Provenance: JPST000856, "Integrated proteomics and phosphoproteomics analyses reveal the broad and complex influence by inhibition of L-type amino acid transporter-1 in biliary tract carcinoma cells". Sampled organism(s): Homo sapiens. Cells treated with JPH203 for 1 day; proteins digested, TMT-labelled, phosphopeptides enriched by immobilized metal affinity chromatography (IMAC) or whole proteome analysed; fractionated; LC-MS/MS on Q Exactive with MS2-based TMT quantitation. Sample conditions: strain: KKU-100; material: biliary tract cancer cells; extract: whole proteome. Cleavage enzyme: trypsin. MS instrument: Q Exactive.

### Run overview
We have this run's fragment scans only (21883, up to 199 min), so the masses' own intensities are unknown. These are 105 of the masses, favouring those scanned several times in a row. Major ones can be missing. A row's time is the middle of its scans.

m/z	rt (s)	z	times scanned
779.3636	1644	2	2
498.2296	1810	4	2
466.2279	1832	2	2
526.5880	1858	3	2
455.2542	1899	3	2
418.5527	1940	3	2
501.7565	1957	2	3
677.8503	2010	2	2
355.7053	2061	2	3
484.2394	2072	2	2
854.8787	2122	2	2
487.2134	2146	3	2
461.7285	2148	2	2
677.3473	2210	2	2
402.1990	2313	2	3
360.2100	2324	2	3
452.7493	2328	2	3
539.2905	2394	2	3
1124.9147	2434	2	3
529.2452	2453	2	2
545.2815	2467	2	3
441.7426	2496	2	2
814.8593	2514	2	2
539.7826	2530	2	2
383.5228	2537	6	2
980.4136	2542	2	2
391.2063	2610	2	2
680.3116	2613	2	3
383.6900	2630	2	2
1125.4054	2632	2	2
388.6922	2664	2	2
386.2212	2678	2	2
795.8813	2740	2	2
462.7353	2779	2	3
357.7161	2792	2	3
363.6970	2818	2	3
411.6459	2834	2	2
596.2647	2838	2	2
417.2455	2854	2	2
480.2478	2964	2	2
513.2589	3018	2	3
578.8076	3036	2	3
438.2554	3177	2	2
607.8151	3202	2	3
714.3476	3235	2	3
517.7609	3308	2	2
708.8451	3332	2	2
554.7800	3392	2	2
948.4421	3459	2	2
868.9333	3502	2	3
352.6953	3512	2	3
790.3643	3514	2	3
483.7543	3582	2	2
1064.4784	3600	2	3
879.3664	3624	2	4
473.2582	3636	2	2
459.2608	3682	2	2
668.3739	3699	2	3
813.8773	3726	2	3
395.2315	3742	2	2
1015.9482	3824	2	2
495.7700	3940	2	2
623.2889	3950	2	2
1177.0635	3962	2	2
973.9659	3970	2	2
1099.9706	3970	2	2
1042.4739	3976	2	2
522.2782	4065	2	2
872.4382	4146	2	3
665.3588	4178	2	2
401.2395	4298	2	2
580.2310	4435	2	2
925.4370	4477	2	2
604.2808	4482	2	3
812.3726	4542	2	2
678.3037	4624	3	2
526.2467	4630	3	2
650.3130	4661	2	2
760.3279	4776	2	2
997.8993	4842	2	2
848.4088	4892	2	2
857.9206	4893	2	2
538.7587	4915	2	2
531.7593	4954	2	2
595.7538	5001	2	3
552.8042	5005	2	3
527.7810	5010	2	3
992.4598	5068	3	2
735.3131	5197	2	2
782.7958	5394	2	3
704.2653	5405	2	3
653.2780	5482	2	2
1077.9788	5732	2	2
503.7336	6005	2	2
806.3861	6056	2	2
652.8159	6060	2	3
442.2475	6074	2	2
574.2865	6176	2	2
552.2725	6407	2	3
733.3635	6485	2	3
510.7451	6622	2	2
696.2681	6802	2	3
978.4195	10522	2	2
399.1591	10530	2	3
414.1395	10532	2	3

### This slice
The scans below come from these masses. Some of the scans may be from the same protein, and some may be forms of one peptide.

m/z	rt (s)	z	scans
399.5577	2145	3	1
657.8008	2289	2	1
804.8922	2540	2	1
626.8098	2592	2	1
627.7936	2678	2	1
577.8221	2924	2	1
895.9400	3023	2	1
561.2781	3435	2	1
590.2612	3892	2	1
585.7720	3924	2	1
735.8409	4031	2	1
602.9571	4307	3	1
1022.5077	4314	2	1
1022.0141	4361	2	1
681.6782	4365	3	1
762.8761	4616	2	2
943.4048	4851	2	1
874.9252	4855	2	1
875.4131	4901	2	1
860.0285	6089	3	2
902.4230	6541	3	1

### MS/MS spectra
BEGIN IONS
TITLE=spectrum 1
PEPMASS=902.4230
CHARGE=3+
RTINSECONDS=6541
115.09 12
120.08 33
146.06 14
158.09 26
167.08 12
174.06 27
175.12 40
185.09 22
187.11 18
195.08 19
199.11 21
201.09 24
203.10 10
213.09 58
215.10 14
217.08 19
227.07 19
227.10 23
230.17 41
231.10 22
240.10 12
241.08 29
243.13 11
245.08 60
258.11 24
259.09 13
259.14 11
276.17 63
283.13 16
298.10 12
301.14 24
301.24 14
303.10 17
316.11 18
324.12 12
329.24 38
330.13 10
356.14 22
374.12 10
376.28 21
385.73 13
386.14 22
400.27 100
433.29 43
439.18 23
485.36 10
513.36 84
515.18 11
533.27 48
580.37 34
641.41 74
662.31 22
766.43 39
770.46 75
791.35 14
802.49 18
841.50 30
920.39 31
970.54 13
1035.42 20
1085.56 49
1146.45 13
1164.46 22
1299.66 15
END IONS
Best candidate: (tmt)-VAIQEAEDVDELEDEEEGAETR
Match confidence: 99%
From: La-related protein 6 (LARP6, Q9BRS8)
Peak annotations:
- 158.09: y1-17
- 175.12: y1
- 187.11: internal DV-28
- 201.09: internal EA
- 203.10: internal ET-28
- 213.09: internal ET-18
- 215.10: internal DV
- 217.08: internal ED-28
- 227.07: internal ED-18
- 230.17: cleaved tag
- 231.10: internal ET
- 240.10: internal QE-18
- 241.08: internal EE-18
- 243.13: internal EL
- 245.08: internal ED
- 258.11: internal QE
- 259.09: internal EE
- 259.14: y2-17
- 276.17: y2
- 298.10: internal AED-18
- 301.24: a1
- 316.11: internal AED
- 329.24: b1
- 330.13: internal EAE
- 374.12: internal EDE
- 400.27: b2
- 485.36: a3
- 513.36: b3
- 533.27: y5
- 641.41: b4
- 662.31: y6
- 770.46: b5
- 791.35: y7
- 841.50: b6
- 920.39: y8
- 970.54: b7
- 1035.42: y9
- 1085.56: b8
- 1146.45: y10-18
- 1164.46: y10
- 1299.66: b10

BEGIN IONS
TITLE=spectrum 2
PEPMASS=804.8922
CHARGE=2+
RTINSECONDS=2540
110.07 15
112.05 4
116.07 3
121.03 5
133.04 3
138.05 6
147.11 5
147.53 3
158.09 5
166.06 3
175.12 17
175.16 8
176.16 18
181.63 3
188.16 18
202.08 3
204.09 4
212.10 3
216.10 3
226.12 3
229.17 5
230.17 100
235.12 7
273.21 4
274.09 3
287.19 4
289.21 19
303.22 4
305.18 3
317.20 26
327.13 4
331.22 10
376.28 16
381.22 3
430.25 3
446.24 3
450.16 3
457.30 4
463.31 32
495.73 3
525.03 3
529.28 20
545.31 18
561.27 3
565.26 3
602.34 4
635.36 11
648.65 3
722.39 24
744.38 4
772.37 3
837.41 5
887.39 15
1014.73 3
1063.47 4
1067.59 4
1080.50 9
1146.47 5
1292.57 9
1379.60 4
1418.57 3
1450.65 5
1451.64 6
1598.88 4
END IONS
Best candidate: (tmt)-SPDNEDSGDSK(tmt)
Match confidence: 99%
From: Golgi phosphoprotein 3-like (GOLPH3L, Q9H4A5)
Peak annotations:
- 230.17: cleaved tag
- 289.21: a1
- 317.20: b1
- 327.13: internal PDN
- 376.28: y1
- 463.31: y2
- 529.28: b3
- 635.36: y4
- 722.39: y5
- 772.37: b5
- 837.41: y6
- 887.39: b6
- 1063.47: y8-17
- 1080.50: y8
- 1146.47: b9
- 1292.57: y10

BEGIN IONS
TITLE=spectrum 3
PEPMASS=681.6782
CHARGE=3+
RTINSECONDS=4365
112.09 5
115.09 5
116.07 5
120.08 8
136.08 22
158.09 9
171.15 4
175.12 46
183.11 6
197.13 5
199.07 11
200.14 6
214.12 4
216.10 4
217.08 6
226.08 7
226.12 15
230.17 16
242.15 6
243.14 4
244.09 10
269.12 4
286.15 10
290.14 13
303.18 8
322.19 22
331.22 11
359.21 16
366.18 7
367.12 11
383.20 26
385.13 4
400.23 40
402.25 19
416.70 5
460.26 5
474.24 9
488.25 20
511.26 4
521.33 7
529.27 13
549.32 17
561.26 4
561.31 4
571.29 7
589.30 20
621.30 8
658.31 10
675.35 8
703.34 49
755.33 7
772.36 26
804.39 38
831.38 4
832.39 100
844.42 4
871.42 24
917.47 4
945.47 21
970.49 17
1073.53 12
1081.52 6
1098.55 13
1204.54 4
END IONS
Best candidate: (tmt)-EETNEIQVVNEEPQR
Match confidence: 99%
From: Golgi membrane protein 1 (GOLM1, Q8NBJ4)
Peak annotations:
- 112.09: R-17 immonium
- 158.09: y1-17
- 175.12: y1
- 214.12: internal VN
- 216.10: internal TN
- 226.08: internal NE-18
- 226.12: internal PQ
- 230.17: cleaved tag
- 242.15: internal IQ
- 244.09: internal NE
- 286.15: y2-17
- 303.18: y2
- 331.22: a1
- 359.21: b1
- 383.20: y3-17
- 400.23: y3
- 460.26: a2
- 488.25: b2
- 511.26: y4-18
- 529.27: y4
- 561.31: a3
- 571.29: b3-18
- 589.30: b3
- 658.31: y5
- 675.35: a4
- 703.34: b4
- 755.33: y6-17
- 772.36: y6
- 804.39: a5
- 832.39: b5
- 871.42: y7
- 917.47: a6
- 945.47: b6
- 970.49: y8
- 1073.53: b7
- 1081.52: y9-17
- 1098.55: y9

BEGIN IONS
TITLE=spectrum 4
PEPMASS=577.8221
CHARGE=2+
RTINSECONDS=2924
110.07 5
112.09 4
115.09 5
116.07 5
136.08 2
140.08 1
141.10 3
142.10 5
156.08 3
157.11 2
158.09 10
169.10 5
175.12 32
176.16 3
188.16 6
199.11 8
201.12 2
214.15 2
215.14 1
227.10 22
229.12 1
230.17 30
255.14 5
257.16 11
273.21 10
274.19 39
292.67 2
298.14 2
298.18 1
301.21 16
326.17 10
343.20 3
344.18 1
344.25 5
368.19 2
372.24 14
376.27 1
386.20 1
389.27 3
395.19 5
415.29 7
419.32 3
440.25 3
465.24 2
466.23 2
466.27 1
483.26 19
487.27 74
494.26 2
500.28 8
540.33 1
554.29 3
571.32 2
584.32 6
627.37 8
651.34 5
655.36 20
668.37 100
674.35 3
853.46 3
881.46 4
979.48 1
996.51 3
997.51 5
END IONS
Best candidate: (tmt)-AADPAPEVR
Match confidence: 99%
From: Mitotic interactor and substrate of PLK1 (MISP, Q8IVT2)
Peak annotations:
- 112.09: R-17 immonium
- 141.10: internal PA-28
- 157.11: y1-18
- 158.09: y1-17
- 169.10: internal PA
- 175.12: y1
- 199.11: internal PE-28
- 201.12: internal EV-28
- 227.10: internal PE
- 229.12: internal EV
- 230.17: cleaved tag
- 257.16: y2-17
- 273.21: a1
- 274.19: y2
- 298.14: internal APE
- 301.21: b1
- 326.17: internal PEV
- 344.25: a2
- 372.24: b2
- 386.20: y3-17
- 395.19: internal PAPE
- 483.26: y4-17
- 487.27: b3
- 494.26: internal PAPEV
- 500.28: y4
- 554.29: y5-17
- 571.32: y5
- 584.32: b4
- 627.37: a5
- 651.34: y6-17
- 655.36: b5
- 668.37: y6
- 853.46: a7
- 881.46: b7

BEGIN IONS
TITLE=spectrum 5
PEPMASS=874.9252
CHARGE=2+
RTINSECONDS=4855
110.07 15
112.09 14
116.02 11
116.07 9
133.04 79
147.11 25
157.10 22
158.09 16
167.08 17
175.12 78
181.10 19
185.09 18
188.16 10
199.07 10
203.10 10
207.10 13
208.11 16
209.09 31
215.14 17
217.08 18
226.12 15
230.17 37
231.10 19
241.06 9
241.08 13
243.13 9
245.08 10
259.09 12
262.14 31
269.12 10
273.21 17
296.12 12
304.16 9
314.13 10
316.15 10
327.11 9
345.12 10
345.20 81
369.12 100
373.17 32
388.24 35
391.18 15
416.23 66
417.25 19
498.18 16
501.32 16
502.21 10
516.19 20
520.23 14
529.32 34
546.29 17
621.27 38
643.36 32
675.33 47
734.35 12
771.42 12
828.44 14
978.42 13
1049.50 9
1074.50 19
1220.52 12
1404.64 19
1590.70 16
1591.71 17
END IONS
Best candidate: (tmt)-DAINQGMDEELER
Match confidence: 90%
From: Pyruvate dehydrogenase E1 component subunit beta, mitochondrial (PDHB, P11177)
Peak annotations:
- 112.09: R-17 immonium
- 158.09: y1-17
- 175.12: y1
- 230.17: cleaved tag
- 304.16: y2
- 345.20: b1
- 388.24: a2
- 416.23: b2
- 417.25: y3
- 501.32: a3
- 529.32: b3
- 546.29: y4
- 643.36: b4
- 675.33: y5
- 771.42: b5
- 828.44: b6
- 978.42: y8
- 1074.50: b8
- 1220.52: y10
- 1404.64: y12

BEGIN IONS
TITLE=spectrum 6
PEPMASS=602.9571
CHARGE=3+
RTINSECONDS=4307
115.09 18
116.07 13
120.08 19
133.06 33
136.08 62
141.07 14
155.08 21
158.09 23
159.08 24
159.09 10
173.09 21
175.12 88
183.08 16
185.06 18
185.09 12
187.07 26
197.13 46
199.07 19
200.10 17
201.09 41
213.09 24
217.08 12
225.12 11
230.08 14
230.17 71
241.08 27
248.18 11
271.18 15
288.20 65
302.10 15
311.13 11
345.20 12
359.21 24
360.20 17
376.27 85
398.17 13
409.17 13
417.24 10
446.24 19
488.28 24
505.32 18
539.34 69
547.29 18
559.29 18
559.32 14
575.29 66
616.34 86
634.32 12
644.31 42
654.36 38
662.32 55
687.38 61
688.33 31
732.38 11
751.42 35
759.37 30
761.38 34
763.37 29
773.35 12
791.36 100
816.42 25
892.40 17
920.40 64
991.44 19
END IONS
Best candidate: (tmt)-ESESEEAEAGAAELR
Match confidence: 99%
From: Zinc finger protein 579 (ZNF579, Q8NAF0)
Peak annotations:
- 158.09: y1-17
- 173.09: internal EA-28
- 175.12: y1
- 183.08: internal EA-18
- 199.07: internal SE-18
- 200.10: internal AGA
- 201.09: internal EA
- 217.08: internal SE
- 230.17: cleaved tag
- 271.18: y2-17
- 288.20: y2
- 359.21: b1
- 417.24: y3
- 446.24: b2
- 488.28: y4
- 547.29: a3
- 559.32: y5
- 575.29: b3
- 616.34: y6
- 634.32: a4
- 644.31: b4-18
- 662.32: b4
- 687.38: y7
- 763.37: a5
- 773.35: b5-18
- 791.36: b5
- 816.42: y8
- 892.40: a6
- 920.40: b6
- 991.44: b7

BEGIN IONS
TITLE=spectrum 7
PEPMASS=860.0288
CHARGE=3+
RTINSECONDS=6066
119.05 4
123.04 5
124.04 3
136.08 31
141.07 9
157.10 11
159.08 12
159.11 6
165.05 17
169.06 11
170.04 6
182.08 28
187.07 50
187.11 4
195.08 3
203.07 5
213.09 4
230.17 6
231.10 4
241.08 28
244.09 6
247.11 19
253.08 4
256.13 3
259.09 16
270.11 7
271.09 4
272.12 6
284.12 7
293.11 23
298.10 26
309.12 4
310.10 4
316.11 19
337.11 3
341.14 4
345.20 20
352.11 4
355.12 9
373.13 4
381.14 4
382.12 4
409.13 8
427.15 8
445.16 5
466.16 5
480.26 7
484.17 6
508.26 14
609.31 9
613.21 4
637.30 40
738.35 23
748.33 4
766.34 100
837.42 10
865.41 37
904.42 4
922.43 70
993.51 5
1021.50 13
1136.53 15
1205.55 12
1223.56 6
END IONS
Best candidate: (tmt)-DYEEVGVDSVEGEGEEEGEEY
Match confidence: 99%
From: Tubulin alpha-1A chain (TUBA1A, Q71U36) (or a close relative)
Peak annotations:
- 136.08: Y immonium
- 157.10: internal VG
- 159.08: internal EG-28
- 159.11: internal SV-28
- 169.06: internal EG-18
- 182.08: y1
- 187.07: internal EG
- 187.11: internal SV
- 203.07: internal DS
- 230.17: cleaved tag
- 231.10: internal EE-28
- 241.08: internal EE-18
- 244.09: internal GEG
- 259.09: internal EE
- 272.12: internal GVD
- 293.11: y2-18
- 298.10: internal EGE-18
- 316.11: internal EGE
- 345.20: b1
- 373.13: internal EGEG
- 445.16: internal EGEE
- 480.26: a2
- 508.26: b2
- 609.31: a3
- 637.30: b3
- 738.35: a4
- 748.33: b4-18
- 766.34: b4
- 837.42: a5
- 865.41: b5
- 904.42: b6-18
- 922.43: b6
- 993.51: a7
- 1021.50: b7
- 1136.53: b8
- 1205.55: b9-18
- 1223.56: b9

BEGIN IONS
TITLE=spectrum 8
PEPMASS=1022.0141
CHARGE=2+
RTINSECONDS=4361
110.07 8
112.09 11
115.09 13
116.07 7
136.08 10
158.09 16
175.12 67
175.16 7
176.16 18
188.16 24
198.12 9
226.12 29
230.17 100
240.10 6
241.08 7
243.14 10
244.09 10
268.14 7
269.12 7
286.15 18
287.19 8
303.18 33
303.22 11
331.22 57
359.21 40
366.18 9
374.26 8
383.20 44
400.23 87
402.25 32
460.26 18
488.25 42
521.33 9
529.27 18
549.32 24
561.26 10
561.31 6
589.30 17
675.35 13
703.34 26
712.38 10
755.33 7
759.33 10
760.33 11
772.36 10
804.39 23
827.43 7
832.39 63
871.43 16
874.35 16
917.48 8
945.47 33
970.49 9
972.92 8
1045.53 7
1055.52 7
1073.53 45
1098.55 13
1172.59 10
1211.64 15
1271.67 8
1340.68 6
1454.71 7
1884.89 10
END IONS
The same neutral mass as scan 3, at another charge and at about the same time. Shared peaks include scan 3's y1, y2, y3, y4, y6, y7, y8 and y9.
Best candidate: (tmt)-EETNEIQVVNEEPQR
Match confidence: 99%
From: Golgi membrane protein 1 (GOLM1, Q8NBJ4)
Peak annotations:
- 112.09: R-17 immonium
- 158.09: y1-17
- 175.12: y1
- 198.12: internal PQ-28
- 226.12: internal PQ
- 230.17: cleaved tag
- 244.09: internal NE
- 286.15: y2-17
- 303.18: y2
- 331.22: a1
- 359.21: b1
- 383.20: y3-17
- 400.23: y3
- 460.26: a2
- 488.25: b2
- 529.27: y4
- 561.31: a3
- 589.30: b3
- 675.35: a4
- 703.34: b4
- 755.33: y6-17
- 772.36: y6
- 804.39: a5
- 832.39: b5
- 871.43: y7
- 917.48: a6
- 945.47: b6
- 970.49: y8
- 1045.53: a7
- 1055.52: b7-18
- 1073.53: b7
- 1098.55: y9
- 1172.59: b8
- 1211.64: y10
- 1271.67: b9
- 1340.68: y11
- 1454.71: y12

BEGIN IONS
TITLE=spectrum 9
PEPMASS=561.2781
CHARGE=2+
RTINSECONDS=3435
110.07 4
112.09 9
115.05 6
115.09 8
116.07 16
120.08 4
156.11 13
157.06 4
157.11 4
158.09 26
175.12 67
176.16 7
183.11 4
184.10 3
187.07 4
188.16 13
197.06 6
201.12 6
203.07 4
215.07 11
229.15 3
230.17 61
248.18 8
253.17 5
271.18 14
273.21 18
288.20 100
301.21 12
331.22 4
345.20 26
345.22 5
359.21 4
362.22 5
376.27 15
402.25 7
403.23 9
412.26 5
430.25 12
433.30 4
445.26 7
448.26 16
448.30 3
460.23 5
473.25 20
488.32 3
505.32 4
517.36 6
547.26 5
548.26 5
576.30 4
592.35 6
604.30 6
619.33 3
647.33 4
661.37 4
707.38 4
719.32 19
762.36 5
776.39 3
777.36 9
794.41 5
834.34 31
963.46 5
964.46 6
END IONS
Best candidate: (tmt)-DQMDDLR
Match confidence: 99%
From: Ubiquitin-conjugating enzyme E2 T (UBE2T, Q9NPD8)
Peak annotations:
- 112.09: R-17 immonium
- 157.11: y1-18
- 158.09: y1-17
- 175.12: y1
- 230.17: cleaved tag
- 271.18: y2-17
- 288.20: y2
- 345.20: b1
- 403.23: y3
- 445.26: a2
- 473.25: b2
- 576.30: a3
- 604.30: b3
- 719.32: b4
- 777.36: y6
- 834.34: b5

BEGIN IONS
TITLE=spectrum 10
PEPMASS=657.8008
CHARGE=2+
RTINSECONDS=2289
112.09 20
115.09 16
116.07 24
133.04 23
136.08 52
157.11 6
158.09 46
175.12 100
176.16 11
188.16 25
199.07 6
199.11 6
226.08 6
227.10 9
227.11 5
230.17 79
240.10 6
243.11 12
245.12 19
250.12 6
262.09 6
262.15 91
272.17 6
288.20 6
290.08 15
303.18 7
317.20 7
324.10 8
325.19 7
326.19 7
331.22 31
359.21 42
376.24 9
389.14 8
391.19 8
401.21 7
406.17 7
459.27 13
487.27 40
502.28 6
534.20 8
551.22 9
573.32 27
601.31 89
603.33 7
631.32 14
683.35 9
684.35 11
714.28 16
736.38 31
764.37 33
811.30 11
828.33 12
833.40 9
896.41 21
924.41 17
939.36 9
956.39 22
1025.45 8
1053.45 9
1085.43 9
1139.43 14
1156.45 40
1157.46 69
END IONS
Best candidate: (tmt)-EQNYC(cam)ESR
Match confidence: 99%
From: Golgi to ER traffic protein 4 homolog (GET4, Q7L5D6)
Peak annotations:
- 112.09: R-17 immonium
- 133.04: C(cam) immonium
- 136.08: Y immonium
- 157.11: y1-18
- 158.09: y1-17
- 175.12: y1
- 230.17: cleaved tag
- 243.11: internal QN
- 245.12: y2-17
- 262.09: internal C(cam)E-28
- 262.15: y2
- 290.08: internal C(cam)E
- 324.10: internal YC(cam)
- 331.22: a1
- 359.21: b1
- 391.19: y3
- 406.17: internal QNY
- 459.27: a2
- 487.27: b2
- 534.20: y4-17
- 551.22: y4
- 573.32: a3
- 601.31: b3
- 714.28: y5
- 736.38: a4
- 764.37: b4
- 811.30: y6-17
- 828.33: y6
- 896.41: a5
- 924.41: b5
- 939.36: y7-17
- 956.39: y7
- 1025.45: a6
- 1053.45: b6

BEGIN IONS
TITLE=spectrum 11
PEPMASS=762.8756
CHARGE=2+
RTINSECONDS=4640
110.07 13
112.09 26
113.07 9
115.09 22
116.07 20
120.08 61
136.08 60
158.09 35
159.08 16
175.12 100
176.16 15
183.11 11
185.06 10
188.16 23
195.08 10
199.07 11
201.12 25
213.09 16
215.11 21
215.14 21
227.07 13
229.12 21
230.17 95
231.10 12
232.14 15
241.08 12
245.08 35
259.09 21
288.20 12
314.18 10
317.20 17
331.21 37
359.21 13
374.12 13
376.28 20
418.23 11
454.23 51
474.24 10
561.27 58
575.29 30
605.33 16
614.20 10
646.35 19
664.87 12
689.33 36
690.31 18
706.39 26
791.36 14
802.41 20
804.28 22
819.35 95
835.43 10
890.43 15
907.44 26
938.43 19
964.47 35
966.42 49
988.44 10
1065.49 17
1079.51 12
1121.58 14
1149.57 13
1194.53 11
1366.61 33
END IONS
Best candidate: (tmt)-SEN(deam)EEFVEVGR
Match confidence: 99%
From: cAMP-dependent protein kinase type I-alpha regulatory subunit (PRKAR1A, P10644)
Peak annotations:
- 112.09: R-17 immonium
- 120.08: F immonium
- 158.09: y1-17
- 175.12: y1
- 215.11: y2-17
- 230.17: cleaved tag
- 232.14: y2
- 314.18: y3-17
- 317.20: b1
- 331.21: y3
- 374.12: internal EN(deam)E
- 561.27: b3
- 690.31: b4
- 706.39: y6
- 791.36: a5
- 819.35: b5
- 835.43: y7
- 938.43: a6
- 964.47: y8
- 966.42: b6
- 1065.49: b7
- 1079.51: y9
- 1194.53: b8

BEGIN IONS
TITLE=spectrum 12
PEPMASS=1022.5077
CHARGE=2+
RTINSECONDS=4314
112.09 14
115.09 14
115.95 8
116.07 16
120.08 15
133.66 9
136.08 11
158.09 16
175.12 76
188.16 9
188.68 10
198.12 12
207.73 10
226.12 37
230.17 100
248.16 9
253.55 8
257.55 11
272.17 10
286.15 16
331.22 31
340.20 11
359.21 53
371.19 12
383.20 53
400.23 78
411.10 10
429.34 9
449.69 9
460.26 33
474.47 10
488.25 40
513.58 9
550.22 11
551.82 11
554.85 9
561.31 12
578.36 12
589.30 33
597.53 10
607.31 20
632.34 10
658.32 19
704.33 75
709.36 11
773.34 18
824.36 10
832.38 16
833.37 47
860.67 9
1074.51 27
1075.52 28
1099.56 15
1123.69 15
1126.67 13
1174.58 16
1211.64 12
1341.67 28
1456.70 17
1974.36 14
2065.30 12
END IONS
Compared with scan 8, this peptide measures about 0.99 Da heavier. Recurring here: that scan's b1, b2, b3, y1, y3 and y10. Shifted by that mass: that scan's b4 to 704.33, b5 to 833.37, b7 to 1074.51.
Best candidate: (tmt)-EETN(deam)EIQVVNEEPQR
Match confidence: 98%
From: Golgi membrane protein 1 (GOLM1, Q8NBJ4)
Peak annotations:
- 112.09: R-17 immonium
- 158.09: y1-17
- 175.12: y1
- 198.12: internal PQ-28
- 226.12: internal PQ
- 230.17: cleaved tag
- 286.15: y2-17
- 331.22: a1
- 359.21: b1
- 371.19: internal EIQ
- 383.20: y3-17
- 400.23: y3
- 460.26: a2
- 488.25: b2
- 561.31: a3
- 589.30: b3
- 658.32: y5
- 704.33: b4
- 833.37: b5
- 1074.51: b7
- 1075.52: b7+i
- 1211.64: y10

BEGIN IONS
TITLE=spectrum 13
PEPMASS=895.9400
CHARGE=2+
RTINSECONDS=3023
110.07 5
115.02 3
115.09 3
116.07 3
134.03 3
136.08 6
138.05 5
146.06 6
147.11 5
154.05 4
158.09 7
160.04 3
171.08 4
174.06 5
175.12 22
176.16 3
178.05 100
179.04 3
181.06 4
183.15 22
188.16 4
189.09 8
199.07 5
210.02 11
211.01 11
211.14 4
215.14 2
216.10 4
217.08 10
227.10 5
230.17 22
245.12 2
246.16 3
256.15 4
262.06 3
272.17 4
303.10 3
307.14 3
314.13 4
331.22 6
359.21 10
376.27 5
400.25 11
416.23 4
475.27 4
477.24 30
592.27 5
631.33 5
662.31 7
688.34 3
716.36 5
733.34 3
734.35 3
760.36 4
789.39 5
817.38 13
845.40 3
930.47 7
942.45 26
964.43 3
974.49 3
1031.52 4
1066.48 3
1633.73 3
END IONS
Best candidate: (tmt)-EGSQGELTPAN(deam)SQSR
Match confidence: 98%
From: COP9 signalosome complex subunit 1 (GPS1, Q13098)
Peak annotations:
- 158.09: y1-17
- 175.12: y1
- 230.17: cleaved tag
- 245.12: y2-17
- 331.22: a1
- 359.21: b1
- 416.23: b2
- 475.27: a3
- 477.24: y4
- 592.27: y5
- 631.33: b4
- 688.34: b5
- 760.36: y7
- 789.39: a6
- 817.38: b6
- 930.47: b7
- 974.49: y9
- 1031.52: b8

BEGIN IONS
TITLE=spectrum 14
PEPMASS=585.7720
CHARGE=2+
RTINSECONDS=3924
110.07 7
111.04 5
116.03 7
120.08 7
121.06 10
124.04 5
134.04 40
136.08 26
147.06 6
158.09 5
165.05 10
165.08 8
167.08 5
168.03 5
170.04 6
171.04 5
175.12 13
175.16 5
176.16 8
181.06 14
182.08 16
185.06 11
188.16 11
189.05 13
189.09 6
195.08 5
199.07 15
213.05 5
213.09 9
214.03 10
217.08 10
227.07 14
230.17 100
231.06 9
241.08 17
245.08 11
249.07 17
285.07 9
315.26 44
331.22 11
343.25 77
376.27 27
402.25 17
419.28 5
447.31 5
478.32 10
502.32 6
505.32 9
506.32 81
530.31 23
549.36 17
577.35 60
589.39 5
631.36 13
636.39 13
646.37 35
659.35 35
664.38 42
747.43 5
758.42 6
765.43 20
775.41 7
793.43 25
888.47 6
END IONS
Best candidate: (tmt)-IYASEEDD
Match confidence: 99%
From: Mitotic interactor and substrate of PLK1 (MISP, Q8IVT2)
Peak annotations:
- 116.03: y1-18
- 134.04: y1
- 136.08: Y immonium
- 189.09: internal SE-28
- 199.07: internal SE-18
- 217.08: internal SE
- 227.07: internal ED-18
- 230.17: cleaved tag
- 231.06: y2-18
- 245.08: internal ED
- 249.07: y2
- 315.26: a1
- 343.25: b1
- 478.32: a2
- 506.32: b2
- 549.36: a3
- 577.35: b3
- 636.39: a4
- 646.37: b4-18
- 664.38: b4
- 765.43: a5
- 775.41: b5-18
- 793.43: b5

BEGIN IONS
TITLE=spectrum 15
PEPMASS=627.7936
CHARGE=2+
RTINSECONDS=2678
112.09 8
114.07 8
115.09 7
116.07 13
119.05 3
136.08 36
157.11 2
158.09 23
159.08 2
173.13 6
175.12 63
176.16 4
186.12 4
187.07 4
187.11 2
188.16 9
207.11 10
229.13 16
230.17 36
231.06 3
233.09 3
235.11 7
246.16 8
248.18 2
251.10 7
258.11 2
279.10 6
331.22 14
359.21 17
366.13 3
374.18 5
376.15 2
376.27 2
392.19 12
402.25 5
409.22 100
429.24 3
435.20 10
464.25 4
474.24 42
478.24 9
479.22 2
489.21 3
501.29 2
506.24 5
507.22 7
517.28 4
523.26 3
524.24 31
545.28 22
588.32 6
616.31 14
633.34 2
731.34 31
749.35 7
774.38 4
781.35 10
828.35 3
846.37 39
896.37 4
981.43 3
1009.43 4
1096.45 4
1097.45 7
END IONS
Best candidate: (tmt)-EDAAN(deam)N(deam)YAR
Match confidence: 99%
From: Tubulin alpha-1A chain (TUBA1A, Q71U36) (or a close relative)
Peak annotations:
- 112.09: R-17 immonium
- 136.08: Y immonium
- 157.11: y1-18
- 158.09: y1-17
- 159.08: internal DA-28
- 175.12: y1
- 187.07: internal DA
- 207.11: internal YA-28
- 229.13: y2-17
- 230.17: cleaved tag
- 231.06: internal N(deam)N(deam)
- 235.11: internal YA
- 246.16: y2
- 251.10: internal N(deam)Y-28
- 258.11: internal DAA
- 279.10: internal N(deam)Y
- 331.22: a1
- 359.21: b1
- 392.19: y3-17
- 409.22: y3
- 474.24: b2
- 506.24: y4-18
- 507.22: y4-17
- 517.28: a3
- 524.24: y4
- 545.28: b3
- 588.32: a4
- 616.31: b4
- 731.34: b5
- 781.35: y7
- 828.35: b6-18
- 846.37: b6
- 896.37: y8
- 981.43: a7
- 1009.43: b7

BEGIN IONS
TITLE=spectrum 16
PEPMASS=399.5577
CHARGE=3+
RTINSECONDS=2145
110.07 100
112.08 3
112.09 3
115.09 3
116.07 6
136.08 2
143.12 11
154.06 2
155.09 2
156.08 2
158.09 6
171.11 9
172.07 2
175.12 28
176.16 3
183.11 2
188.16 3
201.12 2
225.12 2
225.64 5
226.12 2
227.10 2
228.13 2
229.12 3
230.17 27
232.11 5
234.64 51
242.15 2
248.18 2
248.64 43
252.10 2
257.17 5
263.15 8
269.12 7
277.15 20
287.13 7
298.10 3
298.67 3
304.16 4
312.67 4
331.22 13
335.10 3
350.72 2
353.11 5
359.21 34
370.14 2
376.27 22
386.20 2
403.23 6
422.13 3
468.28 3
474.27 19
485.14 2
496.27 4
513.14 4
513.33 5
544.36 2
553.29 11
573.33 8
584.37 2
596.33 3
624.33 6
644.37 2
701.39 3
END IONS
Best candidate: (tmt)-EHGAVAVER
Match confidence: 99%
From: NSFL1 cofactor p47 (NSFL1C, Q9UNZ2)
Peak annotations:
- 110.07: H immonium
- 112.09: R-17 immonium
- 143.12: internal AV-28
- 158.09: y1-17
- 171.11: internal AV
- 175.12: y1
- 201.12: internal VE-28
- 228.13: internal GAV
- 229.12: internal VE
- 230.17: cleaved tag
- 242.15: internal AVA
- 248.64: b2^2
- 277.15: b3^2
- 287.13: y2-17
- 304.16: y2
- 312.67: b4^2
- 331.22: a1
- 359.21: b1
- 386.20: y3-17
- 403.23: y3
- 468.28: a2
- 474.27: y4
- 496.27: b2
- 553.29: b3
- 573.33: y5
- 596.33: a4
- 624.33: b4
- 644.37: y6
- 701.39: y7

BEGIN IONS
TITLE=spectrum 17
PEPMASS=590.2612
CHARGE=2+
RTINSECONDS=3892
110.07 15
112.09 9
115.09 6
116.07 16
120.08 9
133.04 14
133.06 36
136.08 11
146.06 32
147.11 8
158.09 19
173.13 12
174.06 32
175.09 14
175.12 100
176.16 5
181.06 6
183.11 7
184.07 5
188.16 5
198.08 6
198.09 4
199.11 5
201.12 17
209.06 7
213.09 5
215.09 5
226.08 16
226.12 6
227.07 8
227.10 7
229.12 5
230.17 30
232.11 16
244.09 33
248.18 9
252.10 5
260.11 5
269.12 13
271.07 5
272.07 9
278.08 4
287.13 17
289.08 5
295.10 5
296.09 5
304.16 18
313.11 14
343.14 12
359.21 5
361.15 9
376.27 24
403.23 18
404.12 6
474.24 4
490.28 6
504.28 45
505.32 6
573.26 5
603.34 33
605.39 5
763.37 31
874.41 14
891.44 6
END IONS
Best candidate: (ac)-MDQC(cam)VTVER
Match confidence: 99%
From: E3 ubiquitin-protein transferase RMND5A (RMND5A, Q9H871)
Peak annotations:
- 112.09: R-17 immonium
- 133.04: C(cam) immonium
- 146.06: a1
- 158.09: y1-17
- 173.13: internal VT-28
- 174.06: b1
- 175.12: y1
- 183.11: internal VT-18
- 201.12: internal VT
- 229.12: internal VE
- 232.11: internal C(cam)V-28
- 244.09: internal DQ
- 260.11: internal C(cam)V
- 271.07: b2-18
- 287.13: y2-17
- 289.08: b2
- 304.16: y2
- 343.14: internal C(cam)VT-18
- 361.15: internal C(cam)VT
- 403.23: y3
- 404.12: internal DQC(cam)
- 504.28: y4
- 603.34: y5
- 763.37: y6
- 874.41: y7-17
- 891.44: y7

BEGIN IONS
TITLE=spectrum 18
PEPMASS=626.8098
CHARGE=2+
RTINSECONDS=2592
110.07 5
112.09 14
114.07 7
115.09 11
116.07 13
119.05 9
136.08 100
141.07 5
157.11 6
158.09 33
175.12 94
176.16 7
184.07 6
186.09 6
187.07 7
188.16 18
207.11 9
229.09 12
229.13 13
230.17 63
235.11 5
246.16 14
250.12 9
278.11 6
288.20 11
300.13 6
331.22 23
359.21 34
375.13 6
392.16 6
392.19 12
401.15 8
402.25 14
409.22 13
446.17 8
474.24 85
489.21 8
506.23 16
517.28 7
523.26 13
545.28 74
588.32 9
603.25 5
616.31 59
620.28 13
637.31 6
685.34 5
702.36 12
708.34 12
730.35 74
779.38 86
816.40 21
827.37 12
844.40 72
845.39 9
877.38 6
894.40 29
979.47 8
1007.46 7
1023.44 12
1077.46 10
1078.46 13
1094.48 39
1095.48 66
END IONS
Against scan 15, this peptide measures about 1.97 Da lighter. Shared peaks include scan 15's b1, b2, b3, b4, y1, y2 and y3. Moved by the same mass: that scan's b6 to 844.40, b7 to 1007.46, y7 to 779.38, y8 to 894.40.
Best candidate: (tmt)-EDAANNYAR
Match confidence: 99%
From: Tubulin alpha-1A chain (TUBA1A, Q71U36) (or a close relative)
Peak annotations:
- 112.09: R-17 immonium
- 136.08: Y immonium
- 157.11: y1-18
- 158.09: y1-17
- 175.12: y1
- 186.09: internal AN
- 187.07: internal DA
- 207.11: internal YA-28
- 229.09: internal NN
- 229.13: y2-17
- 230.17: cleaved tag
- 235.11: internal YA
- 246.16: y2
- 250.12: internal NY-28
- 278.11: internal NY
- 300.13: internal ANN
- 331.22: a1
- 359.21: b1
- 392.16: internal NNY
- 392.19: y3-17
- 409.22: y3
- 474.24: b2
- 506.23: y4-17
- 517.28: a3
- 523.26: y4
- 545.28: b3
- 588.32: a4
- 616.31: b4
- 620.28: y5-17
- 637.31: y5
- 702.36: a5
- 708.34: y6
- 730.35: b5
- 779.38: y7
- 816.40: a6
- 827.37: b6-17
- 844.40: b6
- 877.38: y8-17
- 894.40: y8
- 979.47: a7
- 1007.46: b7

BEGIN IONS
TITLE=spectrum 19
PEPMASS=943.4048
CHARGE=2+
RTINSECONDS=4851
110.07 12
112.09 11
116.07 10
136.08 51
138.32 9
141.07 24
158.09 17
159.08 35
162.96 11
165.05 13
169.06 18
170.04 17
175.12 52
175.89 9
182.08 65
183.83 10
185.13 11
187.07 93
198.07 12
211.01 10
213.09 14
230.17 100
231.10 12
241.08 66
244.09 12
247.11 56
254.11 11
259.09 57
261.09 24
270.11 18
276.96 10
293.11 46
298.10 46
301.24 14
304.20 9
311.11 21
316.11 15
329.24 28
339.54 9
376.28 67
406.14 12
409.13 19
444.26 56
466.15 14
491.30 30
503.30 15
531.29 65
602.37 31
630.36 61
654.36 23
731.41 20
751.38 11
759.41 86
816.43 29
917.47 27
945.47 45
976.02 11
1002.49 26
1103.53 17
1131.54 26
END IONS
Against scan 7, this peptide measures about 692.27 Da lighter. The peaks in common include scan 7's y1. Shifted by that mass: scan 7's b7 to 329.24 (b1 here), b8 to 444.26 (b2 here), b9 to 531.29 (b3 here).
Best candidate: (tmt)-VDSVEGEGEEEGEEY
Match confidence: 99%
From: Tubulin alpha-1A chain (TUBA1A, Q71U36) (or a close relative)
Peak annotations:
- 136.08: Y immonium
- 182.08: y1
- 230.17: cleaved tag
- 244.09: internal GEG
- 293.11: y2-18
- 298.10: internal EGE-18
- 301.24: a1
- 316.11: internal EGE
- 329.24: b1
- 444.26: b2
- 503.30: a3
- 531.29: b3
- 602.37: a4
- 630.36: b4
- 731.41: a5
- 759.41: b5
- 816.43: b6
- 917.47: a7
- 945.47: b7
- 1002.49: b8
- 1131.54: b9

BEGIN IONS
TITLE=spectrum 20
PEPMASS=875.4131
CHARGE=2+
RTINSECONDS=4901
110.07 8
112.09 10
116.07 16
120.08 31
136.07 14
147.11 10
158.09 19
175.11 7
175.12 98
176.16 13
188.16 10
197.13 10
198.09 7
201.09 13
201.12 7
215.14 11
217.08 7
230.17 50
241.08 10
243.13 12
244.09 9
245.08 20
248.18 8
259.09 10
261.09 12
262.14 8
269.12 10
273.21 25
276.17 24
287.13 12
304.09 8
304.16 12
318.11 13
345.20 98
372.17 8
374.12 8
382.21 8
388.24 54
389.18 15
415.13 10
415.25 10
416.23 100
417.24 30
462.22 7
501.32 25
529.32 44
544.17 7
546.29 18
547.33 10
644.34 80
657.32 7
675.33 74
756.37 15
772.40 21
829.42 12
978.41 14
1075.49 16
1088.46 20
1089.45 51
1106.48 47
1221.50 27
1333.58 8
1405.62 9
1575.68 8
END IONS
Relative to scan 5, this peptide measures about 0.98 Da heavier. Recurring here: scan 5's b2, b3, y1, y2, y3, y4, y5 and y8. Moved by the same mass: scan 5's b4 to 644.34, b5 to 772.40, b6 to 829.42, b8 to 1075.49, y10 to 1221.50.
Best candidate: (tmt)-DAIN(deam)QGMDEELER
Match confidence: 99%
From: Pyruvate dehydrogenase E1 component subunit beta, mitochondrial (PDHB, P11177)
Peak annotations:
- 112.09: R-17 immonium
- 158.09: y1-17
- 175.12: y1
- 215.14: internal EL-28
- 217.08: internal DE-28
- 230.17: cleaved tag
- 241.08: internal EE-18
- 243.13: internal EL
- 244.09: internal N(deam)Q
- 245.08: internal DE
- 259.09: internal EE
- 287.13: y2-17
- 304.09: internal GMD
- 304.16: y2
- 345.20: b1
- 372.17: internal EEL
- 374.12: internal DEE
- 388.24: a2
- 416.23: b2
- 417.24: y3
- 501.32: a3
- 529.32: b3
- 546.29: y4
- 644.34: b4
- 657.32: y5-18
- 675.33: y5
- 772.40: b5
- 829.42: b6
- 978.41: y8
- 1075.49: b8
- 1088.46: y9-18
- 1089.45: y9-17
- 1106.48: y9
- 1221.50: y10
- 1333.58: b10
- 1405.62: y12

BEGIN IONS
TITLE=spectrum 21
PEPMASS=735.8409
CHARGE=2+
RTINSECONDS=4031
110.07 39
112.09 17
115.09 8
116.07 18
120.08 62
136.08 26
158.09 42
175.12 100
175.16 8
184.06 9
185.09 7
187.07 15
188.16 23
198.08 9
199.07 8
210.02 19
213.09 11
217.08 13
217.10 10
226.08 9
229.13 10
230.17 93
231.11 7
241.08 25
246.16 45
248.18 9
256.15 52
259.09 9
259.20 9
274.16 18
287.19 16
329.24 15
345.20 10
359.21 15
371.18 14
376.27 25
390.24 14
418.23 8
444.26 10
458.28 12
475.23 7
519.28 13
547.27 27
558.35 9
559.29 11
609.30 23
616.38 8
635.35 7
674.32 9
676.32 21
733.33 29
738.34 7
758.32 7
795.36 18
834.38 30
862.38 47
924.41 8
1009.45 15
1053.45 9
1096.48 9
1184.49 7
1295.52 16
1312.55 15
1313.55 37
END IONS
Best candidate: (tmt)-GMEEGEFSEAR
Match confidence: 99%
From: Tubulin alpha-1A chain (TUBA1A, Q71U36) (or a close relative)
Peak annotations:
- 112.09: R-17 immonium
- 120.08: F immonium
- 158.09: y1-17
- 175.12: y1
- 187.07: internal EG
- 199.07: internal SE-18
- 217.08: internal SE
- 229.13: y2-17
- 230.17: cleaved tag
- 241.08: internal EE-18
- 246.16: y2
- 259.09: internal EE
- 259.20: a1
- 287.19: b1
- 390.24: a2
- 418.23: b2
- 519.28: a3
- 547.27: b3
- 609.30: y5
- 676.32: b4
- 733.33: b5
- 738.34: y6
- 795.36: y7
- 834.38: a6
- 862.38: b6
- 924.41: y8
- 1009.45: b7
- 1053.45: y9
- 1096.48: b8
- 1184.49: y10

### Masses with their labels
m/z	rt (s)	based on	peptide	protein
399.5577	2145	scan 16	(tmt)-EHGAVAVER	NSFL1C
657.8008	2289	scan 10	(tmt)-EQNYC(cam)ESR	GET4
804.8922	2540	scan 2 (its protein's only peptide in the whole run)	(tmt)-SPDNEDSGDSK(tmt)	GOLPH3L (rests on one peptide)
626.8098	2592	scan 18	(tmt)-EDAANNYAR	TUBA1A (or a close relative)
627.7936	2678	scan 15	(tmt)-EDAAN(deam)N(deam)YAR	TUBA1A (or a close relative)
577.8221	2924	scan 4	(tmt)-AADPAPEVR	MISP
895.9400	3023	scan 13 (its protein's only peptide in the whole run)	(tmt)-EGSQGELTPAN(deam)SQSR	GPS1 (rests on one peptide)
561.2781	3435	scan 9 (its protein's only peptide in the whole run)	(tmt)-DQMDDLR	UBE2T (rests on one peptide)
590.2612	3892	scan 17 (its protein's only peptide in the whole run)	(ac)-MDQC(cam)VTVER	RMND5A (rests on one peptide)
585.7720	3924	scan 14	(tmt)-IYASEEDD	MISP
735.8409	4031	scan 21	(tmt)-GMEEGEFSEAR	TUBA1A (or a close relative)
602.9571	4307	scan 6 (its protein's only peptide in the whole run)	(tmt)-ESESEEAEAGAAELR	ZNF579 (rests on one peptide)
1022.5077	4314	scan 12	(tmt)-EETN(deam)EIQVVNEEPQR	GOLM1
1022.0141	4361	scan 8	(tmt)-EETNEIQVVNEEPQR	GOLM1
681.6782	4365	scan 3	(tmt)-EETNEIQVVNEEPQR	GOLM1
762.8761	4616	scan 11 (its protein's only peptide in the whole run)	(tmt)-SEN(deam)EEFVEVGR	PRKAR1A (rests on one peptide)
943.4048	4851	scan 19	(tmt)-VDSVEGEGEEEGEEY	TUBA1A (or a close relative)
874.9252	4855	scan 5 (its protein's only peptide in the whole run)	(tmt)-DAINQGMDEELER	PDHB (rests on one peptide)
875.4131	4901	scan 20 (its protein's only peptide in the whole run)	(tmt)-DAIN(deam)QGMDEELER	PDHB (rests on one peptide)
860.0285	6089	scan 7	(tmt)-DYEEVGVDSVEGEGEEEGEEY	TUBA1A (or a close relative)
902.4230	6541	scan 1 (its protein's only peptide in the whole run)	(tmt)-VAIQEAEDVDELEDEEEGAETR	LARP6 (rests on one peptide)

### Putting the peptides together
- Scans 4 and 14: 2 peptides of Mitotic interactor and substrate of PLK1 (MISP, Q8IVT2). These scans cover residues 407-415 and 672-679 of its 679 residues.
- Scans 7, 15, 18, 19 and 21: 4 peptides of Tubulin alpha-1A chain (TUBA1A, Q71U36). These scans cover residues 97-105, 412-422 and 431-451 of its 451 residues. Each could also come from a close relative.